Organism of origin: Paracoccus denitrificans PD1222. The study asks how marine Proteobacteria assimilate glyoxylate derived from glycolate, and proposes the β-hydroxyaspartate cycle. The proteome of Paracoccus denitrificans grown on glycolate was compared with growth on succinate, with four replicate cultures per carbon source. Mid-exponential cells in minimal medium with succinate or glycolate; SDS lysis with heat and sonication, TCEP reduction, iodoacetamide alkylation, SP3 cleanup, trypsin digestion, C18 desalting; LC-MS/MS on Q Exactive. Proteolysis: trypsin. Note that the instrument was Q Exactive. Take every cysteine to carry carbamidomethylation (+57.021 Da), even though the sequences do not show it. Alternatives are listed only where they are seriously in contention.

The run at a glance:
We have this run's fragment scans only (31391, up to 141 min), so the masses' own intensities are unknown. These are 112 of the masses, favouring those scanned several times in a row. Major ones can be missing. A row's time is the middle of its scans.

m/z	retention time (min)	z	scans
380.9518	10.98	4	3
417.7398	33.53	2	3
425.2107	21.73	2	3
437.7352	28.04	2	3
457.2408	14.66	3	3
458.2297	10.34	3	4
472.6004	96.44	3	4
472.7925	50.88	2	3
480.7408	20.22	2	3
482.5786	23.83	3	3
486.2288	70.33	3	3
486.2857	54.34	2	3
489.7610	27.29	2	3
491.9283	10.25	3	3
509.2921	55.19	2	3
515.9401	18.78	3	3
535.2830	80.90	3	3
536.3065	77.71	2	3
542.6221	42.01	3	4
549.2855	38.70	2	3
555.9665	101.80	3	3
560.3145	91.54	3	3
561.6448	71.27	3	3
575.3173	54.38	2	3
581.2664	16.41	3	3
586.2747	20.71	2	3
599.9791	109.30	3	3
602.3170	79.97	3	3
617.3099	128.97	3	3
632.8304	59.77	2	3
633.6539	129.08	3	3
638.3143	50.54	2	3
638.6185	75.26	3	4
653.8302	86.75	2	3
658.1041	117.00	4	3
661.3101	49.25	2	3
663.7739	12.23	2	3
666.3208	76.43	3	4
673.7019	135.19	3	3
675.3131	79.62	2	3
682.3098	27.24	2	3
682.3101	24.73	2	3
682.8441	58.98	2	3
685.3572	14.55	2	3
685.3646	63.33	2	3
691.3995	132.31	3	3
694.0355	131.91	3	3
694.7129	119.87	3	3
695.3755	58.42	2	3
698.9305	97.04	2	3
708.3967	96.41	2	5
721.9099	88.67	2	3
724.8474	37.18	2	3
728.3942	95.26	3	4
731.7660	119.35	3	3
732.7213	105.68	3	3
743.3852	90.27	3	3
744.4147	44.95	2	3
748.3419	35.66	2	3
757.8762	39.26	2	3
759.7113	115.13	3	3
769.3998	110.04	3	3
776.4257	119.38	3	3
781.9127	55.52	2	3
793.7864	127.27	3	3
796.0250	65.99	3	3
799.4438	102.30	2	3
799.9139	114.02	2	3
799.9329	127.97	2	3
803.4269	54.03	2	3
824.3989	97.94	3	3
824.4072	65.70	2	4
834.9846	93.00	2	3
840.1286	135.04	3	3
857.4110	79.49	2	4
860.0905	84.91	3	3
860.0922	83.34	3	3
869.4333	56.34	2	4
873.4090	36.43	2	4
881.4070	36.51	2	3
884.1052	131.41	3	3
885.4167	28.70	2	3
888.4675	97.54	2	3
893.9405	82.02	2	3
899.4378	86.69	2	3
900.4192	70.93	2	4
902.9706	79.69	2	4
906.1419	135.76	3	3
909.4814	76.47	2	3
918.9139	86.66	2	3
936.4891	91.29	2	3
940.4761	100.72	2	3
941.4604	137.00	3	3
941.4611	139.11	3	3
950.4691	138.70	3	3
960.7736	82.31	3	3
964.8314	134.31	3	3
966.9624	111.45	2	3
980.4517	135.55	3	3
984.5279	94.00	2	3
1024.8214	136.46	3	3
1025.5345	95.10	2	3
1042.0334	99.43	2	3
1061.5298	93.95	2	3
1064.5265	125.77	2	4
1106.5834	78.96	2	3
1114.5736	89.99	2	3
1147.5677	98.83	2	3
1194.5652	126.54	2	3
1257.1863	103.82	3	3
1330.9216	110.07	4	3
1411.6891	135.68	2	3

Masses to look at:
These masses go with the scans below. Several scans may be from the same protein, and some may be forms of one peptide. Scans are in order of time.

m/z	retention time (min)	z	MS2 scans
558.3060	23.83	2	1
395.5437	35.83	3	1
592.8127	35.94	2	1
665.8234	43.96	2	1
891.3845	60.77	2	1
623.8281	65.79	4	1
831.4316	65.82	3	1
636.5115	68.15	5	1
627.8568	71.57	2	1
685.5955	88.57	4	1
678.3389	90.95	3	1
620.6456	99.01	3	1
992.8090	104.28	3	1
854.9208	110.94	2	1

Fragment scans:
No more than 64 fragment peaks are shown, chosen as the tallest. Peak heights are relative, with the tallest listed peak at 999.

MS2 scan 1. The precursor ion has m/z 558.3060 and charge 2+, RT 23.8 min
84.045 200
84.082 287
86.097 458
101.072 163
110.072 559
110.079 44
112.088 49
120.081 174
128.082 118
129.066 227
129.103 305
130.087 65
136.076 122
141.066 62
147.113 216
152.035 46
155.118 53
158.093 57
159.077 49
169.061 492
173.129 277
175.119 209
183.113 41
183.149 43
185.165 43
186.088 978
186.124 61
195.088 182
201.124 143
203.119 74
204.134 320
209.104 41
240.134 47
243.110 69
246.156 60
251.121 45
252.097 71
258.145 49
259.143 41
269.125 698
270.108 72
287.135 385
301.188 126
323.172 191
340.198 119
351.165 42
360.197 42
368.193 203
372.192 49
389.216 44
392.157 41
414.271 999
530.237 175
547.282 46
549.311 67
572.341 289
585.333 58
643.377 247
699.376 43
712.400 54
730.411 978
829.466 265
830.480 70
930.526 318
First choice: GQTVSAGTPLGK (confidence 0.99)
Fragment annotation: 147.11: y1+ +K | 204.13: y2+ +G | 414.27: y4+ +PL | 572.34: y6+ +GT | 643.38: y7+ +A | 730.41: y8+ +S | 930.53: y10+ +TV | 186.09: b2+ +GQ | 287.14: b3+ +T | 129.10: y1-H2O+ | 130.09: y1-NH3+ | 186.12: y2-H2O+ | 712.40: y8-H2O+ | 169.06: b2-NH3+ | 269.13: b3-H2O+ | 270.11: b3-NH3+ | 368.19: b4-H2O+ | 158.09: a2+ | 259.14: a3+ | 129.07: internal AG | 141.07: internal SA-H2O | 159.08: internal SA | 173.13: internal TV-CO | 183.11: internal TV-H2O | 201.12: internal TV | 240.13: internal VSA-H2O | 258.15: internal VSA | 84.05: Q-NH3 immonium | 84.08: K-NH3 immonium | 86.10: L/I immonium | 101.07: Q immonium

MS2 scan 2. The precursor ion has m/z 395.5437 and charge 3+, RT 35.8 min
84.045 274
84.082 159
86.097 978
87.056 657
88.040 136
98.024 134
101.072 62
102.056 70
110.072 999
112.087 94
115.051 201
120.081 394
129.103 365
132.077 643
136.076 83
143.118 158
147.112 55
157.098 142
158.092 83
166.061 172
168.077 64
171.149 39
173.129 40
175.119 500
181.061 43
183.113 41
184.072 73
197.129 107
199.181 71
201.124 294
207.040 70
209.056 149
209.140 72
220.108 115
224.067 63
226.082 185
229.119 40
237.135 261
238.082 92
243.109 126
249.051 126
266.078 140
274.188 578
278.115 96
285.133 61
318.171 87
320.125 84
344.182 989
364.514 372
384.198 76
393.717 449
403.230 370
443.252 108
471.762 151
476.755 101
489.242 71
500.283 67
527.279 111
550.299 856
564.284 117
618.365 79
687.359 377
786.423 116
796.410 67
First choice: NQGVVHFEVR (confidence 0.99)
Fragment annotation: 175.12: y1+ +R | 274.19: y2+ +V | 403.23: y3+ +E | 550.30: y4+ +F | 687.36: y5+ +H | 344.18: y5++ | 786.42: y6+ +V | 393.72: y6++ | 443.25: y7++ +V | 471.76: y8++ +G | 243.11: b2+ +NQ | 158.09: y1-NH3+ | 527.28: y9-NH3++ | 226.08: b2-NH3+ | 87.06: a1+ | 129.10: internal GV-CO | 157.10: internal GV | 201.12: internal EV-CO | 209.14: internal VH-CO | 229.12: internal EV | 237.14: internal VH | 285.13: internal HF | 84.05: E-H2O immonium | 101.07: Q immonium | 102.06: E immonium | 110.07: H immonium | 112.09: R-NH3 immonium | 120.08: F immonium

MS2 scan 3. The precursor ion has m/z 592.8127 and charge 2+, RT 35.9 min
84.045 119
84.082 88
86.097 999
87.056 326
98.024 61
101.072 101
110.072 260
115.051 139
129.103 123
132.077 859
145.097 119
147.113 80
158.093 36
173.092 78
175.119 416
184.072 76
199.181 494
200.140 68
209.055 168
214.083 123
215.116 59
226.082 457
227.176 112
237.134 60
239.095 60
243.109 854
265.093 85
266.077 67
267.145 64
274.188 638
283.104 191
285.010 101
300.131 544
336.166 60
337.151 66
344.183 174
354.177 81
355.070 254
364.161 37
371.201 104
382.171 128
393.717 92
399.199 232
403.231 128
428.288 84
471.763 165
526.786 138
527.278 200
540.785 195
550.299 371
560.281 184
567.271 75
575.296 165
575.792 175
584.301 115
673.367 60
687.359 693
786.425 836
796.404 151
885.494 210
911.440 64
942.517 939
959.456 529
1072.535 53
The same neutral mass as scan 2, at another charge and at about the same time. Recurring here: that scan's y2+, y3+, y4+, y5+, y5++, y6+, y6++ and y8++.
First choice: NQGVVHFEVR (confidence 0.99)
Fragment annotation: 175.12: y1+ +R | 274.19: y2+ +V | 403.23: y3+ +E | 550.30: y4+ +F | 687.36: y5+ +H | 344.18: y5++ | 786.43: y6+ +V | 393.72: y6++ | 885.49: y7+ +V | 942.52: y8+ +G | 471.76: y8++ | 243.11: b2+ +NQ | 300.13: b3+ +G | 399.20: b4+ +V | 911.44: b8+ | 158.09: y1-NH3+ | 526.79: y9-H2O++ | 527.28: y9-NH3++ | 226.08: b2-NH3+ | 283.10: b3-NH3+ | 382.17: b4-NH3+ | 87.06: a1+ | 215.12: a2+ | 584.30: p-NH3++ | 237.13: internal VH | 84.05: E-H2O immonium | 101.07: Q immonium | 110.07: H immonium
Likely also present: IIGDNIANAER, charge 2, m/z 593.32; its peaks: 227.18: b2+ | 560.28: y5+ | 673.37: y6+ | 959.46: y9+ | 1072.54: y10+

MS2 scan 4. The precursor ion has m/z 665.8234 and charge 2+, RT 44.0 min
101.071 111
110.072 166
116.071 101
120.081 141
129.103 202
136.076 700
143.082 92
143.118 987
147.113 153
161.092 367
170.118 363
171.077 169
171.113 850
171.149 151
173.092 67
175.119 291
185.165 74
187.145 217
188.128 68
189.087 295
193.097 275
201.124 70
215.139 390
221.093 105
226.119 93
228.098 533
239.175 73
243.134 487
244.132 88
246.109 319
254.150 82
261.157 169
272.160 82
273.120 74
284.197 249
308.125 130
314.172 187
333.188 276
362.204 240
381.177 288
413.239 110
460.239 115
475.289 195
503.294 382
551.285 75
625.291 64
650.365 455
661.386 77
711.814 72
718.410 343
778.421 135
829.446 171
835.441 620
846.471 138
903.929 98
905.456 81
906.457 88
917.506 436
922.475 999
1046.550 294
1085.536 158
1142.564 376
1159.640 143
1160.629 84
First choice: TSGYSGQFGLSAR (confidence 0.99)
Fragment annotation: 175.12: y1+ +R | 333.19: y3+ +SA | 503.29: y5+ +GL | 650.37: y6+ +F | 778.42: y7+ +Q | 835.44: y8+ +G | 922.48: y9+ +S | 1085.54: y10+ +Y | 1142.56: y11+ +G | 189.09: b2+ +TS | 246.11: b3+ +G | 905.46: y9-NH3+ | 171.08: b2-H2O+ | 228.10: b3-H2O+ | 161.09: a2+ | 143.12: internal GL-CO | 171.11: internal GL | 193.10: internal GY-CO | 201.12: internal LS | 221.09: internal GY | 254.15: internal LSA-H2O | 272.16: internal LSA | 273.12: internal SGQ | 308.13: internal SGY | 101.07: Q immonium | 120.08: F immonium | 136.08: Y immonium | 906.46: y9-NH3+ isotope

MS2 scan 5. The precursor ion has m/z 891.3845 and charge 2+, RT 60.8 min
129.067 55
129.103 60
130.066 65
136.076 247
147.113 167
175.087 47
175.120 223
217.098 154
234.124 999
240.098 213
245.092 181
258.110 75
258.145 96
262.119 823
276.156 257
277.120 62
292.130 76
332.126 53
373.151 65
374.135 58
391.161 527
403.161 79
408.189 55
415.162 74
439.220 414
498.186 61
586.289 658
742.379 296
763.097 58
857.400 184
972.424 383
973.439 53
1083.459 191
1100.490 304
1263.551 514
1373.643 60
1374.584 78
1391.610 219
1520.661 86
First choice: NFEQYQDDGVFYEK (confidence 0.99)
Fragment annotation: 147.11: y1+ +K | 276.16: y2+ +E | 439.22: y3+ +Y | 586.29: y4+ +F | 742.38: y6+ +GV | 857.40: y7+ +D | 972.42: y8+ +D | 1100.49: y9+ +Q | 1263.55: y10+ +Y | 1391.61: y11+ +Q | 1520.66: y12+ +E | 262.12: b2+ +NF | 391.16: b3+ +E | 129.10: y1-H2O+ | 258.15: y2-H2O+ | 1083.46: y9-NH3+ | 1374.58: y11-NH3+ | 245.09: b2-NH3+ | 373.15: b3-H2O+ | 374.14: b3-NH3+ | 234.12: a2+ | 240.10: internal EQ-H2O | 258.11: internal EQ | 277.12: internal FE | 292.13: internal QY | 136.08: Y immonium

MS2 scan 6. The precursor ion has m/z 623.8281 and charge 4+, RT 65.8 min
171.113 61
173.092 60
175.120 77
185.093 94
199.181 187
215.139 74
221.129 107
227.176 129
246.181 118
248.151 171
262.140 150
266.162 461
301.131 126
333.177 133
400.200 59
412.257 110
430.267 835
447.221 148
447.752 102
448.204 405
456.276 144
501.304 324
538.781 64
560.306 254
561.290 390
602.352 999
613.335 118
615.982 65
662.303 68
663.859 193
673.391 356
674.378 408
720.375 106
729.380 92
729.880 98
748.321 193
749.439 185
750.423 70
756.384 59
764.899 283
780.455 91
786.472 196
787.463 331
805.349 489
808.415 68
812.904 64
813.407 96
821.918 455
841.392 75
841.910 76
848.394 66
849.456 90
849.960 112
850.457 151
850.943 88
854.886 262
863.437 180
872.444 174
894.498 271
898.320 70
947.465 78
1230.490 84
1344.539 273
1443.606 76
First choice: IWRPLNNPPHTMANTFTAPSVK (confidence 0.99)
Fragment annotation: 246.18: y2+ +VK | 430.27: y4+ +PS | 501.30: y5+ +A | 602.35: y6+ +T | 456.28: b3+ +IWR | 780.46: b6+ +PLN | 894.50: b7+ +N | 447.75: b7++ | 613.34: b10++ +PPH | 663.86: b11++ +T | 729.38: b12++ +M | 764.90: b13++ +A | 821.92: b14++ +N | 872.44: b15++ +T | 412.26: y4-H2O+ | 720.38: b12-H2O++ | 756.38: b13-NH3++ | 813.41: b14-NH3++ | 863.44: b15-H2O++ | 173.09: internal TA | 185.09: internal PS | 729.88: b12++ isotope

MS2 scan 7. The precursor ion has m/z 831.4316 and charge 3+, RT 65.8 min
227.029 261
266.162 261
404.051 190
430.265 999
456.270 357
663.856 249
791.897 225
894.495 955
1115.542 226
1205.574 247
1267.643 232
The same neutral mass as scan 6, in a different charge state and at about the same time. Recurring here: that scan's b3+, b7+, b11++ and y4+.
First choice: IWRPLNNPPHTMANTFTAPSVK (confidence 0.60); none of these (confidence 0.40)
Fragment annotation: 430.27: y4+ | 1267.64: y12+ | 456.27: b3+ +IWR | 894.50: b7+ | 663.86: b11++ | 1115.54: b20-NH3++

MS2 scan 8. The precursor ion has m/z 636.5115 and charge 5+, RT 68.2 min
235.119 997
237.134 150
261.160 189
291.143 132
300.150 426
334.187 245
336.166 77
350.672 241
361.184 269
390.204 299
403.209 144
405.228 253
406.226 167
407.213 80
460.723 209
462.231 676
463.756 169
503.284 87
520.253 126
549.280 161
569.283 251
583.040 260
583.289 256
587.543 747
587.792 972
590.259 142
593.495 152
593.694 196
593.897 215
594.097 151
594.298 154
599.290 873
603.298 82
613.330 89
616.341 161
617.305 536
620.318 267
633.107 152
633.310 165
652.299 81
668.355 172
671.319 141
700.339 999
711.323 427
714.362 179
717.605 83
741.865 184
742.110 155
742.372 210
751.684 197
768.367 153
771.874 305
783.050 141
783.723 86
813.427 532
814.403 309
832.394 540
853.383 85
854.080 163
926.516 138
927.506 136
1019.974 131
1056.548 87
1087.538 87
First choice: NTPHVAPDWRPEVHDSDGLEILTHTGER (confidence 0.90)
Fragment annotation: 361.18: y3+ +GER | 462.23: y4+ +T | 599.29: y5+ +H | 300.15: y5++ | 700.34: y6+ +T | 350.67: y6++ | 813.43: y7+ +L | 407.21: y7++ | 926.52: y8+ +I | 463.76: y8++ | 613.33: y11++ +GLE | 714.36: y13++ +SD | 771.87: y14++ +D | 783.05: y20+++ | 593.50: y26^5 | 549.28: b5+ | 620.32: b6+ +A | 832.39: b8+ +PD | 587.79: b10++ +WR | 751.68: b20+++ | 291.14: y5-H2O++ | 603.30: b6-NH3+ | 741.87: b13-NH3++ | 633.11: p-NH3^5 | 235.12: internal PH | 237.13: internal HV | 334.19: internal PHV | 336.17: internal TPH | 405.23: internal PHVA | 569.28: internal WRPE | 617.31: internal PHVAPD | 593.69: y26^5 isotope | 593.90: y26^5 2nd isotope | 594.10: y26^5 3rd isotope | 633.31: p-NH3^5 isotope | 742.37: b13-NH3++ isotope

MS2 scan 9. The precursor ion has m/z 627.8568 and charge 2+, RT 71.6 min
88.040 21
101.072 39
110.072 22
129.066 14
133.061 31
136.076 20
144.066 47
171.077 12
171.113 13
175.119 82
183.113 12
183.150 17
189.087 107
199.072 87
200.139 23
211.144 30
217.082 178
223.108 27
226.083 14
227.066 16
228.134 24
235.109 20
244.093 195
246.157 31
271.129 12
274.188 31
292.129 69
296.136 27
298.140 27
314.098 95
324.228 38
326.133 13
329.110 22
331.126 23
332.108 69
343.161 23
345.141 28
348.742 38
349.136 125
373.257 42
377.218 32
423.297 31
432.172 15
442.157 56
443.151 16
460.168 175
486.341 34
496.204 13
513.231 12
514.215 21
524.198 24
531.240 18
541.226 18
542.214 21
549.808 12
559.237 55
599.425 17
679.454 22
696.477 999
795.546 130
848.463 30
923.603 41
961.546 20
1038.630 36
First choice: DTDQVPIIVVR (confidence 0.99)
Fragment annotation: 175.12: y1+ +R | 274.19: y2+ +V | 373.26: y3+ +V | 486.34: y4+ +I | 599.43: y5+ +I | 696.48: y6+ +P | 348.74: y6++ | 795.55: y7+ +V | 923.60: y8+ +Q | 1038.63: y9+ +D | 217.08: b2+ +DT | 332.11: b3+ +D | 460.17: b4+ +Q | 559.24: b5+ +V | 679.45: y6-NH3+ | 199.07: b2-H2O+ | 314.10: b3-H2O+ | 442.16: b4-H2O+ | 541.23: b5-H2O+ | 542.21: b5-NH3+ | 88.04: a1+ | 189.09: a2+ | 432.17: a4+ | 531.24: a5+ | 183.15: internal PI-CO | 200.14: internal QV-CO | 211.14: internal PI | 228.13: internal QV | 244.09: internal DQ | 324.23: internal PII | 343.16: internal DQV | 345.14: internal TDQ | 423.30: internal VPII | 101.07: Q immonium

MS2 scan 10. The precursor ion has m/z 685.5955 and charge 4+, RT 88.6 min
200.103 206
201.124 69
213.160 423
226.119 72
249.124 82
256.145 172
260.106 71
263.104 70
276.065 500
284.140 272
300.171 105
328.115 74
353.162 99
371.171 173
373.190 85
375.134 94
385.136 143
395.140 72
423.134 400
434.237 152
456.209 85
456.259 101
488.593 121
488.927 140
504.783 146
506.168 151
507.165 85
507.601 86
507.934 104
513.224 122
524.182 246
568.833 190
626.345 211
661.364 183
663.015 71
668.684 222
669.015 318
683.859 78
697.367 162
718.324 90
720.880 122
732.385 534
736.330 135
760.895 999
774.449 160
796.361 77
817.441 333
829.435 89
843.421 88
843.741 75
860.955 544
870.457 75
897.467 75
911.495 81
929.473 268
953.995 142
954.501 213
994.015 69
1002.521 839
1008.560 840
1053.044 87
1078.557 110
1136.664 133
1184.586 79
First choice: IVCDFTPWSLGPDDKPHLNITASR (confidence 0.99)
Fragment annotation: 434.24: y4+ | 661.36: y6+ +NI | 774.45: y7+ +L | 456.26: y8++ +H | 1008.56: y9+ +P | 504.78: y9++ | 1136.66: y10+ +K | 568.83: y10++ | 626.35: y11++ +D | 683.86: y12++ +D | 732.39: y13++ +P | 488.59: y13+++ | 760.90: y14++ +G | 507.60: y14+++ | 817.44: y15++ +L | 860.96: y16++ +S | 954.00: y17++ +W | 1002.52: y18++ +P | 668.68: y18+++ | 1053.04: y19++ +T | 213.16: b2+ +IV | 373.19: b3+ +C | 736.33: b6+ +DFT | 994.02: y18-NH3++ | 718.32: b6-H2O+ | 201.12: internal SL | 249.12: internal FT | 256.15: internal PW-CO | 260.11: internal VC | 263.10: internal DF | 276.07: internal CD | 284.14: internal PW | 328.12: internal PDD | 353.16: internal PWS-H2O | 371.17: internal PWS | 375.13: internal VCD | 385.14: internal GPDD | 423.13: internal CDF | 456.21: internal PDDK | 524.18: internal CDFT | 488.93: y13+++ isotope | 507.93: y14+++ isotope | 669.02: y18+++ isotope | 954.50: y17++ isotope

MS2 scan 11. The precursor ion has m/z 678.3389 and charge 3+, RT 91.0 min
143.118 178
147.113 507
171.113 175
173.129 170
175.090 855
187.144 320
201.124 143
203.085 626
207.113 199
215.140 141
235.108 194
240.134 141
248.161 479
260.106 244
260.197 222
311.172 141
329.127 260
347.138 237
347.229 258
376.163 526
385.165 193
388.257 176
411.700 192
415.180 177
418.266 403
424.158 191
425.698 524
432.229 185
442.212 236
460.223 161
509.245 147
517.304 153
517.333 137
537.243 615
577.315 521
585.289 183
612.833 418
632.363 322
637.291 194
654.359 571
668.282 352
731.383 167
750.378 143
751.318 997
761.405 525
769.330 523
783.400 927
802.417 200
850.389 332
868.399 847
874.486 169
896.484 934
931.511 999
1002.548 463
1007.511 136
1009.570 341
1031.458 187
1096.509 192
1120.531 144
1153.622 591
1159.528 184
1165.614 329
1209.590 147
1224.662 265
First choice: HDGNLMTVYAGLEDVAVTK (confidence 0.99)
Fragment annotation: 147.11: y1+ +K | 248.16: y2+ +T | 347.23: y3+ +V | 418.27: y4+ +A | 517.33: y5+ +V | 632.36: y6+ +D | 761.41: y7+ +E | 874.49: y8+ +L | 931.51: y9+ +G | 1002.55: y10+ +A | 1165.61: y11+ +Y | 424.16: b4+ | 537.24: b5+ +L | 668.28: b6+ +M | 769.33: b7+ +T | 385.17: b7++ | 868.40: b8+ +V | 1031.46: b9+ +Y | 1159.53: b11+ +AG | 201.12: y4-NH3++ | 751.32: b7-H2O+ | 376.16: b7-H2O++ | 850.39: b8-H2O+ | 425.70: b8-H2O++ | 509.25: a5+ | 143.12: internal GL-CO | 171.11: internal GL | 207.11: internal YA-CO | 235.11: internal YA | 415.18: internal GLED | 460.22: internal NLMT

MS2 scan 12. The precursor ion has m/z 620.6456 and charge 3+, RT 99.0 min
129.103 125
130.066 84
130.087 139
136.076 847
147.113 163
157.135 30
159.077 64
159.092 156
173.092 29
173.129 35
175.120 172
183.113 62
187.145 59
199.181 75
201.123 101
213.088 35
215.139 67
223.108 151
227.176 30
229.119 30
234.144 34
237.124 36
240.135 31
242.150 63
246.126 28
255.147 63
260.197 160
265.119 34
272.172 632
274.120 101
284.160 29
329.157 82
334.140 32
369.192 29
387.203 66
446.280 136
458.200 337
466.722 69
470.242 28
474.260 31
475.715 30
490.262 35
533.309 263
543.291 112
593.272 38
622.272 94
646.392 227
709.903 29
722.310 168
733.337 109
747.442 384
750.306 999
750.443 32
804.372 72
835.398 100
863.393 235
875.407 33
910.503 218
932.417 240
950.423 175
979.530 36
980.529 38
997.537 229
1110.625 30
First choice: RGDEYELSYTLSWLK (confidence 0.99)
Fragment annotation: 147.11: y1+ +K | 260.20: y2+ +L | 446.28: y3+ +W | 533.31: y4+ +S | 646.39: y5+ +L | 747.44: y6+ +T | 910.50: y7+ +Y | 997.54: y8+ +S | 1110.63: y9+ +L | 329.16: b3+ +RGD | 458.20: b4+ +E | 750.31: b6+ +YE | 863.39: b7+ +L | 950.42: b8+ +S | 475.72: b8++ | 129.10: y1-H2O+ | 130.09: y1-NH3+ | 979.53: y8-H2O+ | 490.26: y8-H2O++ | 932.42: b8-H2O+ | 722.31: a6+ | 835.40: a7+ | 173.13: internal LS-CO | 183.11: internal LS-H2O | 187.15: internal TL-CO | 201.12: internal LS | 215.14: internal TL | 237.12: internal YT-CO | 246.13: internal SW-CO | 265.12: internal YT | 274.12: internal SW | 369.19: internal LSW-H2O | 387.20: internal LSW | 136.08: Y immonium | 159.09: W immonium | 980.53: y8-H2O+ isotope

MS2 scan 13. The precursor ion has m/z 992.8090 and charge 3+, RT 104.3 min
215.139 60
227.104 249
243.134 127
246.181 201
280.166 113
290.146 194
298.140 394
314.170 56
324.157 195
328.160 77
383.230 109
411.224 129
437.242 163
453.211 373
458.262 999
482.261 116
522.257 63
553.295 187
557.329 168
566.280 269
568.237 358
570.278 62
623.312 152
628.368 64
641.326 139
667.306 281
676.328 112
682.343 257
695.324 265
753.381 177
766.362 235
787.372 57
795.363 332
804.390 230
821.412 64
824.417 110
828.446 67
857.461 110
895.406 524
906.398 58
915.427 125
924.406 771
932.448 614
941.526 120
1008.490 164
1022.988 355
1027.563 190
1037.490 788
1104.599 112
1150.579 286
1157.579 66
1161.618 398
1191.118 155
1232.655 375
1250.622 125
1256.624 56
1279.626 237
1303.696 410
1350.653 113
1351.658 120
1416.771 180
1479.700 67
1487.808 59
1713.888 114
First choice: ELAQQAYQPPEIEEAEILEQVDYDR (confidence 0.99)
Fragment annotation: 290.15: y2+ +DR | 453.21: y3+ +Y | 568.24: y4+ +D | 667.31: y5+ +V | 795.36: y6+ +Q | 924.41: y7+ +E | 1037.49: y8+ +L | 1150.58: y9+ +I | 1279.63: y10+ +E | 1350.65: y11+ +A | 1479.70: y12+ +E | 1022.99: y17++ | 243.13: b2+ +EL | 314.17: b3+ +A | 641.33: b6+ +QQA | 804.39: b7+ +Y | 932.45: b8+ +Q | 906.40: y7-H2O+ | 623.31: b6-H2O+ | 915.43: b8-NH3+ | 1351.66: b12-NH3+ | 215.14: a2+ | 227.10: internal PE | 324.16: internal PPE | 328.16: internal AQQ | 437.24: internal PPEI | 566.28: internal PPEIE | 695.32: internal PPEIEE
Likely also present: AAEPEALAAGYLAEAVPDVK, charge 2, m/z 993.02; its peaks: 246.18: y2+ | 458.26: y4+ | 557.33: y5+ | 628.37: y6+ | 682.34: b7+ | 753.38: b8+ | 824.42: b9+ | 828.45: y8+ | 941.53: y9+ | 1104.60: y10+ | 1157.58: b12+ | 1161.62: y11+ | 1232.66: y12+ | 1303.70: y13+ | 1416.77: y14+ | 1487.81: y15+

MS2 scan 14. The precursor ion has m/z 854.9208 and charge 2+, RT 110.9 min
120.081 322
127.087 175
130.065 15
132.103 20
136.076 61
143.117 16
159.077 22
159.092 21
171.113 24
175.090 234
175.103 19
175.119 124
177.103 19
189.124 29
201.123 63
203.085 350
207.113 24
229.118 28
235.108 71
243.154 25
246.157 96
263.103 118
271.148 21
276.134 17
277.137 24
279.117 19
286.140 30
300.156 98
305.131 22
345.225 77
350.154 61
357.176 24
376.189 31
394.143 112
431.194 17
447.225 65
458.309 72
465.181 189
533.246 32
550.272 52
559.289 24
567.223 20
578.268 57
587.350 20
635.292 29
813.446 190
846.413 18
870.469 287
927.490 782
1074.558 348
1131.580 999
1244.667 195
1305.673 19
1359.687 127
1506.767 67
First choice: AMFDLGFGGPEELVAR (confidence 0.99)
Fragment annotation: 175.12: y1+ +R | 246.16: y2+ +A | 345.23: y3+ +V | 458.31: y4+ +L | 587.35: y5+ +E | 813.45: y7+ +PE | 870.47: y8+ +G | 927.49: y9+ +G | 1074.56: y10+ +F | 1131.58: y11+ +G | 1244.67: y12+ +L | 1359.69: y13+ +D | 1506.77: y14+ +F | 203.09: b2+ +AM | 350.15: b3+ +F | 465.18: b4+ +D | 578.27: b5+ +L | 635.29: b6+ +G | 175.09: a2+ | 550.27: a5+ | 846.41: p-NH3++ | 143.12: internal LG-CO | 171.11: internal LG | 201.12: internal DL-CO | 229.12: internal DL | 235.11: internal FD-CO | 263.10: internal FD | 279.12: internal MF | 286.14: internal DLG | 376.19: internal FDL | 394.14: internal MFD | 120.08: F immonium

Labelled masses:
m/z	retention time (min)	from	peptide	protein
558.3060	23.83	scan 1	GQTVSAGTPLGK	Peptidase M23B (A1B5L9)
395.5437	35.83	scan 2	NQGVVHFEVR	Peptidase M23B (A1B5L9)
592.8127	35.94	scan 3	NQGVVHFEVR	Peptidase M23B (A1B5L9)
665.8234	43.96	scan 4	TSGYSGQFGLSAR	Periplasmic glucan biosynthesis protein, MdoG (A1BA70)
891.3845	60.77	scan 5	NFEQYQDDGVFYEK	Periplasmic glucan biosynthesis protein, MdoG (A1BA70)
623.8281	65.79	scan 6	IWRPLNNPPHTMANTFTAPSVK	Periplasmic glucan biosynthesis protein, MdoG (A1BA70)
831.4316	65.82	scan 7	IWRPLNNPPHTMANTFTAPSVK (uncertain)	Periplasmic glucan biosynthesis protein, MdoG (A1BA70), if the peptide is right
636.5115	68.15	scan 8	NTPHVAPDWRPEVHDSDGLEILTHTGER	Periplasmic glucan biosynthesis protein, MdoG (A1BA70)
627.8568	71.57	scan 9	DTDQVPIIVVR	Peptidase M23B (A1B5L9)
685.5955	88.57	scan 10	IVCDFTPWSLGPDDKPHLNITASR	Periplasmic glucan biosynthesis protein, MdoG (A1BA70)
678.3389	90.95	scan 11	HDGNLMTVYAGLEDVAVTK	Peptidase M23B (A1B5L9)
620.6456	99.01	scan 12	RGDEYELSYTLSWLK	Periplasmic glucan biosynthesis protein, MdoG (A1BA70)
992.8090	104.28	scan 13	ELAQQAYQPPEIEEAEILEQVDYDR	Periplasmic glucan biosynthesis protein, MdoG (A1BA70)
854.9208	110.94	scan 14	AMFDLGFGGPEELVAR	Periplasmic glucan biosynthesis protein, MdoG (A1BA70)

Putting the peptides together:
- Scans 1, 2, 3, 9 and 11: 4 peptides of Peptidase M23B (Pden_2729, A1B5L9). These scans cover residues 323-364 and 367-376 of its 389 residues.
- Scans 4, 5, 6, 8, 10, 12, 13 and 14: 8 peptides of Periplasmic glucan biosynthesis protein, MdoG (Pden_4350, A1BA70). These scans cover residues 54-78, 175-187, 274-323, 333-346, 390-404, 437-460 and 479-494 of its 533 residues. Scan 7 may belong here too.